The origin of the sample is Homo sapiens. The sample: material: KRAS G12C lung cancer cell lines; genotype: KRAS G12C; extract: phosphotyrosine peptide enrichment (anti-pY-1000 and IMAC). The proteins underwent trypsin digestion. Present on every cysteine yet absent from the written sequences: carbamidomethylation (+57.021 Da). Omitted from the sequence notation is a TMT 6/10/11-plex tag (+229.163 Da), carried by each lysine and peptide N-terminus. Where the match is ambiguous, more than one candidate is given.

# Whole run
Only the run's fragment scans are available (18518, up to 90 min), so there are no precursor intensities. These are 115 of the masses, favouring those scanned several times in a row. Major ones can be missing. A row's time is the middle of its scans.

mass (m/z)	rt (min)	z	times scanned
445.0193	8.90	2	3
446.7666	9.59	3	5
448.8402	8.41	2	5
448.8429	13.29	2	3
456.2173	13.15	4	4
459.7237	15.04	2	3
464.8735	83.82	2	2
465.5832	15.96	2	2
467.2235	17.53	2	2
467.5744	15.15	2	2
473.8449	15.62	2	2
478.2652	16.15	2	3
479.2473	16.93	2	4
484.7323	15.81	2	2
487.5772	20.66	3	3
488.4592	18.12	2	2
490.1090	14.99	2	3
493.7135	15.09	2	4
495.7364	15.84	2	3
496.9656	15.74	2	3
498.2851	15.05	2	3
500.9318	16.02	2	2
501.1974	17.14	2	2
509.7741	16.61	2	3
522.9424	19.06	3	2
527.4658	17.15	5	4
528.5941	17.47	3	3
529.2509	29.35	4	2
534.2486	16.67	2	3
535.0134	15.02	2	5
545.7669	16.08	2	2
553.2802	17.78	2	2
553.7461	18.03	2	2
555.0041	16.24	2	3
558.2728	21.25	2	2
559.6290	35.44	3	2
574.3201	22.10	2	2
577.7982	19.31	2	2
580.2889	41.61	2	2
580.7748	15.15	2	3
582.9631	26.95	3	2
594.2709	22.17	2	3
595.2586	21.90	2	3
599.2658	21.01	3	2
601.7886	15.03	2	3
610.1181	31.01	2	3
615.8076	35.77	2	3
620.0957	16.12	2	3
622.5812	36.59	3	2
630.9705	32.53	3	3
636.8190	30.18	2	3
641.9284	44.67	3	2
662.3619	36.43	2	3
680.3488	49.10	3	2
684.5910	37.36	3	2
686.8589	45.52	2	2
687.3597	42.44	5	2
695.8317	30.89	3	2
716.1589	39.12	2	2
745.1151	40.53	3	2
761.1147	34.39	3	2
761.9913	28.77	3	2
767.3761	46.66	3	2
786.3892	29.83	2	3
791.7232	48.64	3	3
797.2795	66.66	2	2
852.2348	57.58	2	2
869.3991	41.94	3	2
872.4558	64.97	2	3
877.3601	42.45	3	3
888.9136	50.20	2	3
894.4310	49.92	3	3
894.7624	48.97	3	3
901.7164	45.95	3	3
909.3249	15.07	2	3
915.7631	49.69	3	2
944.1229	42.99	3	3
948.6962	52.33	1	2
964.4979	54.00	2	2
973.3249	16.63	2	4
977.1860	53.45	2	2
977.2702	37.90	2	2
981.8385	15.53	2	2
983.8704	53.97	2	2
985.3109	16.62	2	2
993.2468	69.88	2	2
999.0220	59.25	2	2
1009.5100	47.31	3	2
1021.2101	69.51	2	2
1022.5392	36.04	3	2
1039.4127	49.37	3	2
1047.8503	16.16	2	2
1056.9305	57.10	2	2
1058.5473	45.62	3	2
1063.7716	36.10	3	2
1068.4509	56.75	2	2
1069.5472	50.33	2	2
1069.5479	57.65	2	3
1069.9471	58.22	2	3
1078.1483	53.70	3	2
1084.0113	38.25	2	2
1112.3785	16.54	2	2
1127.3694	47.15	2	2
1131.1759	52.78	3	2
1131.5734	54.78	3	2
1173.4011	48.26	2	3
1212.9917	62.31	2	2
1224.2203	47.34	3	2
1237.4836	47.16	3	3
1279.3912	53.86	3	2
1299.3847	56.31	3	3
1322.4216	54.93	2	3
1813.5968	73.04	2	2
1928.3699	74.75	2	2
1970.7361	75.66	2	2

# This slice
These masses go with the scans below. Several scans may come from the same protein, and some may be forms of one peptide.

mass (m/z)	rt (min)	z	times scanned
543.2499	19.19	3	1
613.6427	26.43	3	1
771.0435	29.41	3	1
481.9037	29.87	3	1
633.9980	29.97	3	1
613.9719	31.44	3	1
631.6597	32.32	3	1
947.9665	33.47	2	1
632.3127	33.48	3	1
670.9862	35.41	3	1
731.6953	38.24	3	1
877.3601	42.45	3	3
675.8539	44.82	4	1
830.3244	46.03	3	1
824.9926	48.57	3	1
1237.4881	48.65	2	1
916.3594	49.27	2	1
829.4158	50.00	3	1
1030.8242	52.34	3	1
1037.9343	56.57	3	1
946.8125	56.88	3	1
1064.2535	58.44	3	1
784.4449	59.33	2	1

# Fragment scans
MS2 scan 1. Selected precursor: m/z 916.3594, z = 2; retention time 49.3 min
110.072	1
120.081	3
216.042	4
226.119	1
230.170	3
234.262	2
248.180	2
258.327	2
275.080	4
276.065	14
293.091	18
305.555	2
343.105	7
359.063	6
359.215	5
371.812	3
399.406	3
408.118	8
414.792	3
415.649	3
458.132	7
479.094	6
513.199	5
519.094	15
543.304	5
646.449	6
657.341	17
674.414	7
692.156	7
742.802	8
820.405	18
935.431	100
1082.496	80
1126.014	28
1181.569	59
Candidate: EPSNYDFVY[Phospho]DCN
Estimated confidence: 99%
Next best: none
From: Engulfment and cell motility protein 1 (ELMO1, Q92556)
Interpreted peaks:
110.072	1	?
120.081	3	immonium F
216.042	4	immonium Y(ph)
226.119	1	?
230.170	3	whole tag
234.262	2	?
248.180	2	?
258.327	2	?
275.080	4	y2-H2O
276.065	14	y2-NH3
293.091	18	y2
305.555	2	?
343.105	7	VY[Phospho] internal
359.063	6	Y[Phospho]D internal
359.215	5	b1
371.812	3	?
399.406	3	?
408.118	8	y3
414.792	3	?
415.649	3	?
458.132	7	VY[Phospho]D internal
479.094	6	?
513.199	5	?
519.094	15	Y[Phospho]DC internal
543.304	5	b3
646.449	6	?
657.341	17	b4
674.414	7	?
692.156	7	?
742.802	8	?
820.405	18	b5
935.431	100	b6
1082.496	80	b7
1126.014	28	?
1181.569	59	b8

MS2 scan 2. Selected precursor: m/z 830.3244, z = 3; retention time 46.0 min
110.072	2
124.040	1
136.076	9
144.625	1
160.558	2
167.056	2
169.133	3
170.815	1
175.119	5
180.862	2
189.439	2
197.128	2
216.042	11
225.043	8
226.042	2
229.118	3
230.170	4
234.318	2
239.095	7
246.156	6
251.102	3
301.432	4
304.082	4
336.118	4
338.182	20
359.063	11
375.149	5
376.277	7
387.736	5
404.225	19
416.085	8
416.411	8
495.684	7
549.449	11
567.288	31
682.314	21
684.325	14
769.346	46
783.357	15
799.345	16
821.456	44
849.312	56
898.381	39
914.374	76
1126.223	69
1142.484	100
Candidate: SM[Oxidation]GYDDLDY[Phospho]GM[Oxidation]MSDYGTAR
Estimated confidence: 95%
Next best: none
From: Catenin delta-1 (CTNND1, O60716)
Interpreted peaks:
110.072	2	?
124.040	1	?
136.076	9	immonium Y
144.625	1	?
160.558	2	?
167.056	2	?
169.133	3	?
170.815	1	?
175.119	5	y1
180.862	2	?
189.439	2	?
197.128	2	?
216.042	11	immonium Y(ph)
225.043	8	?
226.042	2	?
229.118	3	DL internal
230.170	4	whole tag
234.318	2	?
239.095	7	?
246.156	6	y2
251.102	3	?
301.432	4	?
304.082	4	?
336.118	4	GYD internal
338.182	20	?
359.063	11	DY[Phospho] internal
375.149	5	?
376.277	7	?
387.736	5	?
404.225	19	y4
416.085	8	DY[Phospho]G internal
416.411	8	?
495.684	7	?
549.449	11	?
567.288	31	y5
682.314	21	y6
684.325	14	b4
769.346	46	y7
783.357	15	?
799.345	16	b5
821.456	44	?
849.312	56	?
898.381	39	?
914.374	76	b6
1126.223	69	?
1142.484	100	b8

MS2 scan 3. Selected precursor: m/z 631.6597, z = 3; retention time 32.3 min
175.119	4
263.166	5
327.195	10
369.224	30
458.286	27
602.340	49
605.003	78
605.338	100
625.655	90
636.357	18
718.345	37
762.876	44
Candidate: LDGSPY[Phospho]AQVQRPPR
Estimated confidence: 90%
Next best: none
From: Tensin-2 (TNS2, Q63HR2)
Interpreted peaks:
175.119	4	y1
263.166	5	y4 2+
327.195	10	y5 2+
369.224	30	y3
458.286	27	?
602.340	49	b4
605.003	78	?
605.338	100	?
625.655	90	prec-H2O 3+
636.357	18	y5-NH3
718.345	37	y12 2+
762.876	44	b11 2+

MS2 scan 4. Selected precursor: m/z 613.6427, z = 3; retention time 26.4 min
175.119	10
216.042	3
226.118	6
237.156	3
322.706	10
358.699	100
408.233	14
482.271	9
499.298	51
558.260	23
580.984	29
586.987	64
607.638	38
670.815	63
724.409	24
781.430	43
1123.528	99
Candidate: SRQDVY[Phospho]GPQPQVR
Estimated confidence: 99%
Next best: none
From: Catenin delta-1 (CTNND1, O60716)
Interpreted peaks:
175.119	10	y1
216.042	3	immonium Y(ph)
226.118	6	PQ internal
237.156	3	b2 2+
322.706	10	?
358.699	100	b4 2+
408.233	14	b5 2+
482.271	9	y4-NH3
499.298	51	y4
558.260	23	b7 2+
580.984	29	prec-H3PO4 3+
586.987	64	?
607.638	38	prec-H2O 3+
670.815	63	b9 2+
724.409	24	y6
781.430	43	y7
1123.528	99	y9

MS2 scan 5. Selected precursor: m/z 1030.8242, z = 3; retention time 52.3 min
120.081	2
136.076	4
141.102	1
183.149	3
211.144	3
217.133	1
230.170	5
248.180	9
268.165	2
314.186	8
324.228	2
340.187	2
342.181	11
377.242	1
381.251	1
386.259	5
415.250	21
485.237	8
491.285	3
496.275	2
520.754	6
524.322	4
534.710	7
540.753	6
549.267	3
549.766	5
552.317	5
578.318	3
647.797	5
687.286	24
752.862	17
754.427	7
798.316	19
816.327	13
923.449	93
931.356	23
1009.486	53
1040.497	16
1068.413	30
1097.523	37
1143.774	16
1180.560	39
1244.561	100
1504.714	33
Candidate: FNSYNNAGM[Oxidation]PPFPIIIHDEPTY[Phospho]AR via the M+1 peak
Estimated confidence: 99%
Next best: none
From: Inactive tyrosine-protein kinase PEAK1 (PEAK1, Q9H792)
Interpreted peaks:
120.081	2	immonium F
136.076	4	immonium Y
141.102	1	?
183.149	3	PI-CO internal
211.144	3	PI internal
217.133	1	?
230.170	5	whole tag
248.180	9	?
268.165	2	?
314.186	8	?
324.228	2	PII internal
340.187	2	?
342.181	11	PPF internal
377.242	1	b1
381.251	1	?
386.259	5	?
415.250	21	?
485.237	8	?
491.285	3	b2
496.275	2	?
520.754	6	?
524.322	4	?
534.710	7	y8 2+
540.753	6	?
549.267	3	?
549.766	5	?
552.317	5	PPFPI internal
578.318	3	b3
647.797	5	y10 2+
687.286	24	y5
752.862	17	y12 2+
754.427	7	?
798.316	19	y6-H2O
816.327	13	y6
923.449	93	y15 2+
931.356	23	y7
1009.486	53	?
1040.497	16	b7
1068.413	30	y8
1097.523	37	b8
1143.774	16	?
1180.560	39	b9-CH4SO
1244.561	100	b9
1504.714	33	y12

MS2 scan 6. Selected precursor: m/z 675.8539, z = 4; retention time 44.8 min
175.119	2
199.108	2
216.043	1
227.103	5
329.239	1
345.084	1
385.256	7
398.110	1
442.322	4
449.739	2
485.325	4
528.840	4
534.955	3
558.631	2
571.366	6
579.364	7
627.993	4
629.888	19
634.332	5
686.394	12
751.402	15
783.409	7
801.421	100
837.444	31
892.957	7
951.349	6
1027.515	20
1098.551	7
Candidate: VLEDDPEATY[Phospho]TTSGGKIPIR
Estimated confidence: 95%
Next best: none
From: Ephrin type-A receptor 2 (EPHA2, P29317)
Interpreted peaks:
175.119	2	y1
199.108	2	PE-CO internal
216.043	1	immonium Y(ph)
227.103	5	PE internal
329.239	1	b1
345.084	1	TY[Phospho] internal
385.256	7	y3
398.110	1	?
442.322	4	b2
449.739	2	?
485.325	4	y7 2+
528.840	4	y8 2+
534.955	3	y12 3+
558.631	2	y13 3+
571.366	6	b3
579.364	7	y9 2+
627.993	4	?
629.888	19	y10 2+
634.332	5	?
686.394	12	b4
751.402	15	y11 2+
783.409	7	b5-H2O
801.421	100	b5
837.444	31	y13 2+
892.957	7	y14-H2O 2+
951.349	6	?
1027.515	20	b7
1098.551	7	b8

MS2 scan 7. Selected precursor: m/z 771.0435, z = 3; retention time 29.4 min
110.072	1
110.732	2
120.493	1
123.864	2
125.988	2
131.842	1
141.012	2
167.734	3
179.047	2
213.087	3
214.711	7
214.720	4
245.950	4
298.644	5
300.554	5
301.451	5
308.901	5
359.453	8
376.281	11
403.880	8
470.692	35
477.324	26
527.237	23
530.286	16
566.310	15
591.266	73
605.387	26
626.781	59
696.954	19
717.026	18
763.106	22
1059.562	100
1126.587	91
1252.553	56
Candidate: SQY[Phospho]HDLQAPDNQQTK
Estimated confidence: 99%
Next best: none
From: SH2 domain-containing protein 4A (SH2D4A, Q9H788)
Interpreted peaks:
110.072	1	immonium H
110.732	2	?
120.493	1	?
123.864	2	?
125.988	2	?
131.842	1	?
141.012	2	?
167.734	3	?
179.047	2	?
213.087	3	PD internal
214.711	7	?
214.720	4	?
245.950	4	?
298.644	5	?
300.554	5	?
301.451	5	?
308.901	5	?
359.453	8	?
376.281	11	y1
403.880	8	?
470.692	35	b5 2+
477.324	26	y2
527.237	23	b6 2+
530.286	16	y7 2+
566.310	15	?
591.266	73	b7 2+
605.387	26	y3
626.781	59	b8 2+
696.954	19	?
717.026	18	?
763.106	22	?
1059.562	100	y7
1126.587	91	?
1252.553	56	b8

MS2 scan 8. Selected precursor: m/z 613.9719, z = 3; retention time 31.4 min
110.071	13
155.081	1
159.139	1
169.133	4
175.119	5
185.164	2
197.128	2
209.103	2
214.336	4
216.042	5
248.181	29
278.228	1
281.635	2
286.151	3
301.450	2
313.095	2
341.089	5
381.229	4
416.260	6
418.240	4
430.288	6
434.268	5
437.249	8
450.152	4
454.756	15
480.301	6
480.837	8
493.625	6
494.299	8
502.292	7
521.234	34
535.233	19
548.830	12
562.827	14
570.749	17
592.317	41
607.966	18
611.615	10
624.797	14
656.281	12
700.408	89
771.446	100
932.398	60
Candidate: STSSPY[Phospho]HAGNLLQR
Estimated confidence: 99%
Next best: none
From: Inactive tyrosine-protein kinase PEAK1 (PEAK1, Q9H792)
Interpreted peaks:
110.071	13	immonium H
155.081	1	?
159.139	1	?
169.133	4	?
175.119	5	y1
185.164	2	?
197.128	2	?
209.103	2	HA internal
214.336	4	?
216.042	5	immonium Y(ph)
248.181	29	?
278.228	1	?
281.635	2	?
286.151	3	y2-NH3
301.450	2	?
313.095	2	PY[Phospho]-CO internal
341.089	5	PY[Phospho] internal
381.229	4	?
416.260	6	y3
418.240	4	?
430.288	6	?
434.268	5	?
437.249	8	?
450.152	4	?
454.756	15	y8 2+
480.301	6	?
480.837	8	?
493.625	6	?
494.299	8	?
502.292	7	?
521.234	34	?
535.233	19	b7 2+
548.830	12	?
562.827	14	?
570.749	17	b8 2+
592.317	41	b4
607.966	18	prec-H2O 3+
611.615	10	?
624.797	14	y10 2+
656.281	12	b10 2+
700.408	89	y6
771.446	100	y7
932.398	60	b6

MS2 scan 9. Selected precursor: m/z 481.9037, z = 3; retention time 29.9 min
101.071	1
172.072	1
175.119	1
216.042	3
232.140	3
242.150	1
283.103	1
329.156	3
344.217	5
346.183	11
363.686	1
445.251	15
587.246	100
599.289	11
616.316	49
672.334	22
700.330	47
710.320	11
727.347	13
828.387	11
Candidate: GGY[Phospho]LQGNVNGR
Estimated confidence: 99%
Next best: none
From: Cystine/glutamate transporter (SLC7A11, Q9UPY5)
Interpreted peaks:
101.071	1	immonium Q
172.072	1	GN internal
175.119	1	y1
216.042	3	immonium Y(ph)
232.140	3	y2
242.150	1	LQ internal
283.103	1	?
329.156	3	y3-NH3
344.217	5	b2
346.183	11	y3
363.686	1	?
445.251	15	y4
587.246	100	b3
599.289	11	y6-NH3
616.316	49	y6
672.334	22	a4
700.330	47	b4
710.320	11	?
727.347	13	y7-NH3
828.387	11	b5

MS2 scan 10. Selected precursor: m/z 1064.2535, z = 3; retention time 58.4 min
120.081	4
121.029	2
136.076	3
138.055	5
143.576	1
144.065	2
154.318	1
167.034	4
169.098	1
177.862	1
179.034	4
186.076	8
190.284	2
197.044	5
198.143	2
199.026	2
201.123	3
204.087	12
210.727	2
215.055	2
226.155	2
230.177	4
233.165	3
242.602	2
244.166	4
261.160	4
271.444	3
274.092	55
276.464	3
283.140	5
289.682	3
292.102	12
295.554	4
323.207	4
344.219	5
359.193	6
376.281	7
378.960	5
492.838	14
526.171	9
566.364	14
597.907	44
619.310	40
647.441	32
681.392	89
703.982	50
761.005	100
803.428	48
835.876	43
Candidate: NAIKVPIVINPNAY[Phospho]DNLAIY[Phospho]K
Estimated confidence: 90%
Next best: none
From: Inactive tyrosine-protein kinase PEAK1 (PEAK1, Q9H792)
Interpreted peaks:
120.081	4	?
121.029	2	?
136.076	3	immonium Y
138.055	5	?
143.576	1	?
144.065	2	?
154.318	1	?
167.034	4	?
169.098	1	?
177.862	1	?
179.034	4	?
186.076	8	?
190.284	2	?
197.044	5	?
198.143	2	?
199.026	2	?
201.123	3	?
204.087	12	?
210.727	2	?
215.055	2	?
226.155	2	?
230.177	4	?
233.165	3	?
242.602	2	?
244.166	4	?
261.160	4	?
271.444	3	?
274.092	55	?
276.464	3	?
283.140	5	PNA internal
289.682	3	?
292.102	12	?
295.554	4	?
323.207	4	?
344.219	5	b1
359.193	6	?
376.281	7	y1
378.960	5	?
492.838	14	b5 2+
526.171	9	PNAY[Phospho] internal
566.364	14	?
597.907	44	b7 2+
619.310	40	y2
647.441	32	b8 2+
681.392	89	?
703.982	50	b9 2+
761.005	100	b10 2+
803.428	48	y4
835.876	43	y11 2+

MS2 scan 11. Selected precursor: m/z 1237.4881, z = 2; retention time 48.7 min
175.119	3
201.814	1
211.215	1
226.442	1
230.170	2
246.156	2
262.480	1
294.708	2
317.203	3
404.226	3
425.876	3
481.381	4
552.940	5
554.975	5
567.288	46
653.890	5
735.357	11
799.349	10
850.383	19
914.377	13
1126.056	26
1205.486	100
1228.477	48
Candidate: SM[Oxidation]GYDDLDY[Phospho]GMMSDYGTAR via the M+1 peak
Estimated confidence: 85%
Next best: none
From: Catenin delta-1 (CTNND1, O60716)
Interpreted peaks:
175.119	3	y1
201.814	1	?
211.215	1	?
226.442	1	?
230.170	2	whole tag
246.156	2	y2
262.480	1	?
294.708	2	?
317.203	3	b1
404.226	3	y4
425.876	3	?
481.381	4	?
552.940	5	?
554.975	5	?
567.288	46	y5
653.890	5	?
735.357	11	b5-CH4SO
799.349	10	b5
850.383	19	b6-CH4SO
914.377	13	b6
1126.056	26	?
1205.486	100	?
1228.477	48	prec-NH3 2+

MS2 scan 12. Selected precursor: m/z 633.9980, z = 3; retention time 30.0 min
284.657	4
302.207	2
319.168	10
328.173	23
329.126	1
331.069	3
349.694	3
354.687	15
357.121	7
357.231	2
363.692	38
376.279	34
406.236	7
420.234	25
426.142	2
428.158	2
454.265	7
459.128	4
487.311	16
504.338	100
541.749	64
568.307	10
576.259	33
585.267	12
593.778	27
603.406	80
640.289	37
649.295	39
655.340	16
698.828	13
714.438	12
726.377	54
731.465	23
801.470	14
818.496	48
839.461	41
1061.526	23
Candidate: SHNSALY[Phospho]SQVQK
Estimated confidence: 99%
Next best: none
From: Docking protein 1 (DOK1, Q99704)
Interpreted peaks:
284.657	4	b3 2+
302.207	2	y3 2+
319.168	10	b4-H2O 2+
328.173	23	b4 2+
329.126	1	LY[Phospho]-CO internal
331.069	3	Y[Phospho]S internal
349.694	3	?
354.687	15	b5-H2O 2+
357.121	7	LY[Phospho] internal
357.231	2	?
363.692	38	b5 2+
376.279	34	y1
406.236	7	?
420.234	25	b6 2+
426.142	2	?
428.158	2	ALY[Phospho] internal
454.265	7	b2
459.128	4	Y[Phospho]SQ internal
487.311	16	y2-NH3
504.338	100	y2
541.749	64	b7 2+
568.307	10	b3
576.259	33	b8-H2O 2+
585.267	12	b8 2+
593.778	27	?
603.406	80	y3
640.289	37	b9-H2O 2+
649.295	39	b9 2+
655.340	16	b4
698.828	13	b10 2+
714.438	12	y4-NH3
726.377	54	b5
731.465	23	y4
801.470	14	y5-NH3
818.496	48	y5
839.461	41	b6
1061.526	23	y6

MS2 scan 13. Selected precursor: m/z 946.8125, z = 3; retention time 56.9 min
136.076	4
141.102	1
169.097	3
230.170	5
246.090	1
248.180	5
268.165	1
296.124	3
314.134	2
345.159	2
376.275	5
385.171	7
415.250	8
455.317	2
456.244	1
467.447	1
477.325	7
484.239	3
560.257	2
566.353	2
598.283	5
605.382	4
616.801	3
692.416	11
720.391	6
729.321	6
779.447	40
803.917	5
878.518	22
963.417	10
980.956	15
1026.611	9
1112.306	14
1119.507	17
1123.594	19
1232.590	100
Candidate: NYGGVY[Phospho]VGLPSEAVNMVSSQTK
Estimated confidence: 98%
Next best: none
From: Overexpressed in colon carcinoma 1 protein (OCC1, Q8TAD7)
Interpreted peaks:
136.076	4	immonium Y
141.102	1	?
169.097	3	?
230.170	5	whole tag
246.090	1	NM internal
248.180	5	?
268.165	1	GLP internal
296.124	3	PSE-H2O internal
314.134	2	PSE internal
345.159	2	VNM internal
376.275	5	y1
385.171	7	PSEA internal
415.250	8	?
455.317	2	?
456.244	1	?
467.447	1	?
477.325	7	y2
484.239	3	PSEAV internal
560.257	2	?
566.353	2	?
598.283	5	PSEAVN internal
605.382	4	y3
616.801	3	?
692.416	11	y4
720.391	6	b5
729.321	6	?
779.447	40	y5
803.917	5	y13 2+
878.518	22	y6
963.417	10	b6
980.956	15	?
1026.611	9	?
1112.306	14	?
1119.507	17	b8
1123.594	19	y8
1232.590	100	b9

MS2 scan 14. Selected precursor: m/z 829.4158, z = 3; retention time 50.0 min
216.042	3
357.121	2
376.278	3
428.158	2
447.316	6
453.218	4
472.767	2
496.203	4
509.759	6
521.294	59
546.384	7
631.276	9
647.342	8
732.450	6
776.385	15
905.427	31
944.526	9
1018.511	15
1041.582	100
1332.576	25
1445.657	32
Candidate: ACSVEELY[Phospho]AIPPDADVAK
Estimated confidence: 99%
Next best: none
From: Inactive tyrosine-protein kinase PEAK1 (PEAK1, Q9H792)
Interpreted peaks:
216.042	3	immonium Y(ph)
357.121	2	LY[Phospho] internal
376.278	3	y1
428.158	2	LY[Phospho]A internal
447.316	6	y2
453.218	4	?
472.767	2	y7 2+
496.203	4	PPDAD internal
509.759	6	?
521.294	59	y8 2+
546.384	7	y3
631.276	9	?
647.342	8	b4
732.450	6	y5
776.385	15	b5
905.427	31	b6
944.526	9	y7
1018.511	15	b7
1041.582	100	y8
1332.576	25	b9
1445.657	32	b10

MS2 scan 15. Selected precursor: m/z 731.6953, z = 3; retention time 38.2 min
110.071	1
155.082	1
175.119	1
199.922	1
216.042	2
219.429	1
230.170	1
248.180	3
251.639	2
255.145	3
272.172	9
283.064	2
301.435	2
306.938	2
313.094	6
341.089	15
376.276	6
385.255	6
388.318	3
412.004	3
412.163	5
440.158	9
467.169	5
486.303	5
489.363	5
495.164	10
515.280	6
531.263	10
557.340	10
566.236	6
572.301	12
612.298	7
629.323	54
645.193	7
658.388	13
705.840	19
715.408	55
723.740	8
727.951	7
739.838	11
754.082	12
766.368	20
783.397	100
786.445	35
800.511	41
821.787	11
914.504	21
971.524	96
Candidate: NGNGGPGPY[Phospho]VGQAGTATLPR
Estimated confidence: 99%
Next best: none
From: Catenin delta-1 (CTNND1, O60716)
Interpreted peaks:
110.071	1	?
155.082	1	GP internal
175.119	1	y1
199.922	1	?
216.042	2	immonium Y(ph)
219.429	1	?
230.170	1	whole tag
248.180	3	?
251.639	2	?
255.145	3	y2-NH3
272.172	9	y2
283.064	2	?
301.435	2	?
306.938	2	?
313.094	6	PY[Phospho]-CO internal
341.089	15	PY[Phospho] internal
376.276	6	?
385.255	6	y3
388.318	3	?
412.004	3	?
412.163	5	?
440.158	9	PY[Phospho]V internal
467.169	5	?
486.303	5	y4
489.363	5	?
495.164	10	PGPY[Phospho] internal
515.280	6	b3
531.263	10	?
557.340	10	y5
566.236	6	?
572.301	12	b4
612.298	7	b5-NH3
629.323	54	b5
645.193	7	?
658.388	13	y6
705.840	19	y13 2+
715.408	55	y7
723.740	8	?
727.951	7	?
739.838	11	?
754.082	12	?
766.368	20	b7-NH3
783.397	100	b7
786.445	35	y8
800.511	41	?
821.787	11	?
914.504	21	y9
971.524	96	y10

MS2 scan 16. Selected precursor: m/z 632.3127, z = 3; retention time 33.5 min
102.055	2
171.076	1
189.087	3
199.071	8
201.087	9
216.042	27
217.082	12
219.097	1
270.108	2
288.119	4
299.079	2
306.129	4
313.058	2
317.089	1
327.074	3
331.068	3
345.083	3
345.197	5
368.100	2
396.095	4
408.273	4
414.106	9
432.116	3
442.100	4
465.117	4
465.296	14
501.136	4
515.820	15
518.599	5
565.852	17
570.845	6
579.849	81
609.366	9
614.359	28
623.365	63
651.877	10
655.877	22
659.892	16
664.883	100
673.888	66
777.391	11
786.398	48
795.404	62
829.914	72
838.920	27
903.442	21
Candidate: DKLNTQSTY[Phospho]SEA
Estimated confidence: 95%
Next best: none
From: Neuropilin-1 (NRP1, O14786)
Interpreted peaks:
102.055	2	immonium E
171.076	1	ST-H2O internal
189.087	3	ST internal
199.071	8	SE-H2O internal
201.087	9	y2-H2O
216.042	27	immonium Y(ph)
217.082	12	SE internal
219.097	1	y2
270.108	2	?
288.119	4	y3-H2O
299.079	2	?
306.129	4	y3
313.058	2	Y[Phospho]S-H2O internal
317.089	1	TY[Phospho]-CO internal
327.074	3	TY[Phospho]-H2O internal
331.068	3	Y[Phospho]S internal
345.083	3	TY[Phospho] internal
345.197	5	b1
368.100	2	?
396.095	4	?
408.273	4	b3 2+
414.106	9	STY[Phospho]-H2O internal
432.116	3	STY[Phospho] internal
442.100	4	?
465.117	4	?
465.296	14	b4 2+
501.136	4	?
515.820	15	b5 2+
518.599	5	?
565.852	17	?
570.845	6	b6-H2O 2+
579.849	81	b6 2+
609.366	9	?
614.359	28	b7-H2O 2+
623.365	63	b7 2+
651.877	10	?
655.877	22	?
659.892	16	?
664.883	100	b8-H2O 2+
673.888	66	b8 2+
777.391	11	?
786.398	48	b9-H2O 2+
795.404	62	b9 2+
829.914	72	b10-H2O 2+
838.920	27	b10 2+
903.442	21	b11 2+

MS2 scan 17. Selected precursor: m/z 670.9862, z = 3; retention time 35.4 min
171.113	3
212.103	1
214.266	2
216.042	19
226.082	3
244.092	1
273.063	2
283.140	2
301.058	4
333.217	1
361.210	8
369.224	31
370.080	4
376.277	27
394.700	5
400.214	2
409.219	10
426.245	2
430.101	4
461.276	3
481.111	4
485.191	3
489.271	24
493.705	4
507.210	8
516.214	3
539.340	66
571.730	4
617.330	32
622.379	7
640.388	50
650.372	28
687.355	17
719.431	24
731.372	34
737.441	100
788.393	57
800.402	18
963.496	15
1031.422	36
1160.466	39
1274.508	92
Candidate: MQQNGY[Phospho]ENPTYK
Estimated confidence: 99%
Next best: none
From: Amyloid-beta precursor protein (APP, P05067)
Interpreted peaks:
171.113	3	?
212.103	1	NP internal
214.266	2	?
216.042	19	immonium Y(ph)
226.082	3	EN-H2O internal
244.092	1	EN internal
273.063	2	GY[Phospho]-CO internal
283.140	2	?
301.058	4	GY[Phospho] internal
333.217	1	a1
361.210	8	b1
369.224	31	y4 2+
370.080	4	?
376.277	27	y1
394.700	5	?
400.214	2	?
409.219	10	?
426.245	2	y5 2+
430.101	4	GY[Phospho]E internal
461.276	3	a2
481.111	4	?
485.191	3	?
489.271	24	b2
493.705	4	?
507.210	8	?
516.214	3	?
539.340	66	y2
571.730	4	?
617.330	32	b3
622.379	7	y3-H2O
640.388	50	y3
650.372	28	?
687.355	17	?
719.431	24	y4-H2O
731.372	34	b4
737.441	100	y4
788.393	57	b5
800.402	18	?
963.496	15	y6-NH3
1031.422	36	b6
1160.466	39	b7
1274.508	92	b8

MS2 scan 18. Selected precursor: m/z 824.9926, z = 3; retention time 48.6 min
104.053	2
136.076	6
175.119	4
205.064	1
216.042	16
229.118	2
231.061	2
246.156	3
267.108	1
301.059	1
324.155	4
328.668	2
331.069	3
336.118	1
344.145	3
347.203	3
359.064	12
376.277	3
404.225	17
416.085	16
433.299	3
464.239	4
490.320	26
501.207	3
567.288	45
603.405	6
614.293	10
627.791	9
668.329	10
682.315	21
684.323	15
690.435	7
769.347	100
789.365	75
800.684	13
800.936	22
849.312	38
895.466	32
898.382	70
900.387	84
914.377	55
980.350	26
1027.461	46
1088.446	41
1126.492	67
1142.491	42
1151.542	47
Relative to scan 2, this peptide measures about 16.00 Da lighter. Shared peaks include scan 2's b6, b8, y1, y2, y4, y5, y6 and y7.
Candidate: SM[Oxidation]GYDDLDY[Phospho]GMMSDYGTAR
Estimated confidence: 99%
Next best: none
From: Catenin delta-1 (CTNND1, O60716)
Interpreted peaks:
104.053	2	immonium M
136.076	6	immonium Y
175.119	4	y1
205.064	1	M[Oxidation]G internal
216.042	16	immonium Y(ph)
229.118	2	DL internal
231.061	2	DD internal
246.156	3	y2
267.108	1	?
301.059	1	Y[Phospho]G internal
324.155	4	?
328.668	2	?
331.069	3	DY[Phospho]-CO internal
336.118	1	GYD internal
344.145	3	DDL internal
347.203	3	y3
359.064	12	DY[Phospho] internal
376.277	3	?
404.225	17	y4
416.085	16	DY[Phospho]G internal
433.299	3	?
464.239	4	b2
490.320	26	?
501.207	3	?
567.288	45	y5
603.405	6	?
614.293	10	?
627.791	9	?
668.329	10	?
682.315	21	y6
684.323	15	b4
690.435	7	?
769.347	100	y7
789.365	75	?
800.684	13	?
800.936	22	?
849.312	38	?
895.466	32	?
898.382	70	?
900.387	84	y8
914.377	55	b6
980.350	26	?
1027.461	46	b7
1088.446	41	y10
1126.492	67	?
1142.491	42	b8
1151.542	47	?

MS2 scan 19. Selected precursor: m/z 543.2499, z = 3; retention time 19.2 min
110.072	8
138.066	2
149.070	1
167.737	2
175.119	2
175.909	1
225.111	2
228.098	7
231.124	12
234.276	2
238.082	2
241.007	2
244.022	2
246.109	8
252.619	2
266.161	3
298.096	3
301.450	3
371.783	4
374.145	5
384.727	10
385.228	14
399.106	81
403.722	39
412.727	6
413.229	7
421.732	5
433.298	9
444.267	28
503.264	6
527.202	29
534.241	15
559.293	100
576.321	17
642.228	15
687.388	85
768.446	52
Candidate: unassigned

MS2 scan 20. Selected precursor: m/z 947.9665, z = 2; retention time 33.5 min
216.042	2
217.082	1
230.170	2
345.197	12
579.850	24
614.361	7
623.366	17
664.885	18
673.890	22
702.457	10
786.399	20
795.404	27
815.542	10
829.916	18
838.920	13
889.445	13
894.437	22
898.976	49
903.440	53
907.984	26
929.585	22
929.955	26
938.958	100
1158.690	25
Same neutral mass as scan 16, in a different charge state and at about the same time. Recurring here: that scan's b1, b6 2+, b7 2+, b8 2+, b9 2+, b10 2+ and b11 2+.
Candidate: DKLNTQSTY[Phospho]SEA
Estimated confidence: 95%
Next best: none
From: Neuropilin-1 (NRP1, O14786)
Interpreted peaks:
216.042	2	immonium Y(ph)
217.082	1	SE internal
230.170	2	whole tag
345.197	12	b1
579.850	24	b6 2+
614.361	7	b7-H2O 2+
623.366	17	b7 2+
664.885	18	b8-H2O 2+
673.890	22	b8 2+
702.457	10	b2
786.399	20	b9-H2O 2+
795.404	27	b9 2+
815.542	10	b3
829.916	18	b10-H2O 2+
838.920	13	b10 2+
889.445	13	?
894.437	22	b11-H2O 2+
898.976	49	prec-H3PO4 2+
903.440	53	b11 2+
907.984	26	?
929.585	22	b4
929.955	26	?
938.958	100	prec-H2O 2+
1158.690	25	b6

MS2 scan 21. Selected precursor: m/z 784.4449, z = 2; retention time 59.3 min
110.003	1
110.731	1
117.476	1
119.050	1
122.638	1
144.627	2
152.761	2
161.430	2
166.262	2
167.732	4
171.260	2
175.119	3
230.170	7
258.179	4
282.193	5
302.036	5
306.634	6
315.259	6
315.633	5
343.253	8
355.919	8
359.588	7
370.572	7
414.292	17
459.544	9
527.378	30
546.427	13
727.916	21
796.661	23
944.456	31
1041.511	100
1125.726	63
Candidate: LALPTAALY[Phospho]GLR
Estimated confidence: 35%
Next best: none
From: Tensin-2 (TNS2, Q63HR2), if the peptide is right
Interpreted peaks:
110.003	1	?
110.731	1	?
117.476	1	?
119.050	1	?
122.638	1	?
144.627	2	?
152.761	2	?
161.430	2	?
166.262	2	?
167.732	4	?
171.260	2	?
175.119	3	y1
230.170	7	whole tag
258.179	4	?
282.193	5	?
302.036	5	?
306.634	6	?
315.259	6	a1
315.633	5	?
343.253	8	b1
355.919	8	?
359.588	7	?
370.572	7	?
414.292	17	b2
459.544	9	?
527.378	30	b3
546.427	13	?
727.916	21	?
796.661	23	?
944.456	31	y8
1041.511	100	y9
1125.726	63	?

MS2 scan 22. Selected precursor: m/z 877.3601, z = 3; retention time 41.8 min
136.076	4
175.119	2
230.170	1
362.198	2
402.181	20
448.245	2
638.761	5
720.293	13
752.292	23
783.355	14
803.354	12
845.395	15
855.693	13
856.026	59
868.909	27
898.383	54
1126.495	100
Candidate: SMGYDDLDYGM[Oxidation]MSDY[Phospho]GTARR via the M+1 peak
Estimated confidence: 45%
Next best: SMGYDDLDYGMM[Oxidation]SDY[Phospho]GTARR via the M+1 peak (confidence 40%)
From: Catenin delta-1 (CTNND1, O60716)
Interpreted peaks (top candidate):
136.076	4	immonium Y
175.119	2	y1
230.170	1	whole tag
362.198	2	?
402.181	20	y6 2+
448.245	2	b2
638.761	5	?
720.293	13	y12-CH4SO 2+
752.292	23	y12 2+
783.355	14	b5
803.354	12	y6
845.395	15	?
855.693	13	prec-CH4SO 3+
856.026	59	prec-CH4SO 3+ isotope
868.909	27	?
898.383	54	b6
1126.495	100	b8

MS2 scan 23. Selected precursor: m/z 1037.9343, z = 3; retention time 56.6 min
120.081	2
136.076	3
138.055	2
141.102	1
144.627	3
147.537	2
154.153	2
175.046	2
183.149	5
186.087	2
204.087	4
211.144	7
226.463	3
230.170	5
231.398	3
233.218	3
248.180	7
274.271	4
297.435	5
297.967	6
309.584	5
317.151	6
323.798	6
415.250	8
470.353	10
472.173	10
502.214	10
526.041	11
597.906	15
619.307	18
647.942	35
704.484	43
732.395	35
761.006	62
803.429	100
Candidate: NAIKVPIVINPNAYDNLAIY[Phospho]K via the M+1 peak
Estimated confidence: 70%
Next best: none
From: Inactive tyrosine-protein kinase PEAK1 (PEAK1, Q9H792), if the peptide is right
Interpreted peaks:
120.081	2	?
136.076	3	immonium Y
138.055	2	?
141.102	1	?
144.627	3	?
147.537	2	?
154.153	2	?
175.046	2	?
183.149	5	PI-CO internal
186.087	2	NA internal
204.087	4	?
211.144	7	PI internal
226.463	3	?
230.170	5	whole tag
231.398	3	?
233.218	3	?
248.180	7	?
274.271	4	?
297.435	5	?
297.967	6	?
309.584	5	?
317.151	6	?
323.798	6	?
415.250	8	b2
470.353	10	?
472.173	10	?
502.214	10	?
526.041	11	?
597.906	15	b7 2+
619.307	18	y2
647.942	35	?
704.484	43	?
732.395	35	y3
761.006	62	b10 2+
803.429	100	y4

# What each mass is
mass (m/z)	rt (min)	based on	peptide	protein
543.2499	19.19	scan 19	unlabelled	-
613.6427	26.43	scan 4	SRQDVY[Phospho]GPQPQVR	CTNND1
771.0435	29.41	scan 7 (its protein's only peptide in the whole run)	SQY[Phospho]HDLQAPDNQQTK	SH2D4A (rests on one peptide)
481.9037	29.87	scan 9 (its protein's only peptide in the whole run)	GGY[Phospho]LQGNVNGR	SLC7A11 (rests on one peptide)
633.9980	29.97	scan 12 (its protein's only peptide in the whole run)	SHNSALY[Phospho]SQVQK	DOK1 (rests on one peptide)
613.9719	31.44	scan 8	STSSPY[Phospho]HAGNLLQR	PEAK1
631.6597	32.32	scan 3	LDGSPY[Phospho]AQVQRPPR	TNS2
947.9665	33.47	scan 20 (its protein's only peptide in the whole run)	DKLNTQSTY[Phospho]SEA	NRP1 (rests on one peptide)
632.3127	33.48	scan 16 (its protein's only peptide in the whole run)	DKLNTQSTY[Phospho]SEA	NRP1 (rests on one peptide)
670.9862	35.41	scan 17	MQQNGY[Phospho]ENPTYK	APP
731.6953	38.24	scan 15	NGNGGPGPY[Phospho]VGQAGTATLPR	CTNND1
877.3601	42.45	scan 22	SMGYDDLDYGM[Oxidation]MSDY[Phospho]GTARR via the M+1 peak (site uncertain)	CTNND1
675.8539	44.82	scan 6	VLEDDPEATY[Phospho]TTSGGKIPIR	EPHA2
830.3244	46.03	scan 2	SM[Oxidation]GYDDLDY[Phospho]GM[Oxidation]MSDYGTAR	CTNND1
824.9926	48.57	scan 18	SM[Oxidation]GYDDLDY[Phospho]GMMSDYGTAR	CTNND1
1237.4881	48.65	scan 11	SM[Oxidation]GYDDLDY[Phospho]GMMSDYGTAR via the M+1 peak	CTNND1
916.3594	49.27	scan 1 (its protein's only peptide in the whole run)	EPSNYDFVY[Phospho]DCN	ELMO1 (rests on one peptide)
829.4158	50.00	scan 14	ACSVEELY[Phospho]AIPPDADVAK	PEAK1
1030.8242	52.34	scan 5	FNSYNNAGM[Oxidation]PPFPIIIHDEPTY[Phospho]AR via the M+1 peak	PEAK1
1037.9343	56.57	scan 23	NAIKVPIVINPNAYDNLAIY[Phospho]K via the M+1 peak (uncertain)	PEAK1, if the peptide is right
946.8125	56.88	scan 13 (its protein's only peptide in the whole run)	NYGGVY[Phospho]VGLPSEAVNMVSSQTK	OCC1 (rests on one peptide)
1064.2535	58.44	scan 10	NAIKVPIVINPNAY[Phospho]DNLAIY[Phospho]K	PEAK1
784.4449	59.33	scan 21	LALPTAALY[Phospho]GLR (only a guess)	TNS2, if the peptide is right

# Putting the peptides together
- Scans 2, 4, 11, 15, 18 and 22: 4 peptides of Catenin delta-1 (CTNND1, O60716). These scans cover residues 185-204, 252-264 and 288-307 of its 968 residues.
- Scans 5, 8, 10 and 14: 4 peptides of Inactive tyrosine-protein kinase PEAK1 (PEAK1, Q9H792). These scans cover residues 595-618, 622-642, 790-807 and 875-888 of its 1746 residues. Scan 23 may belong here too.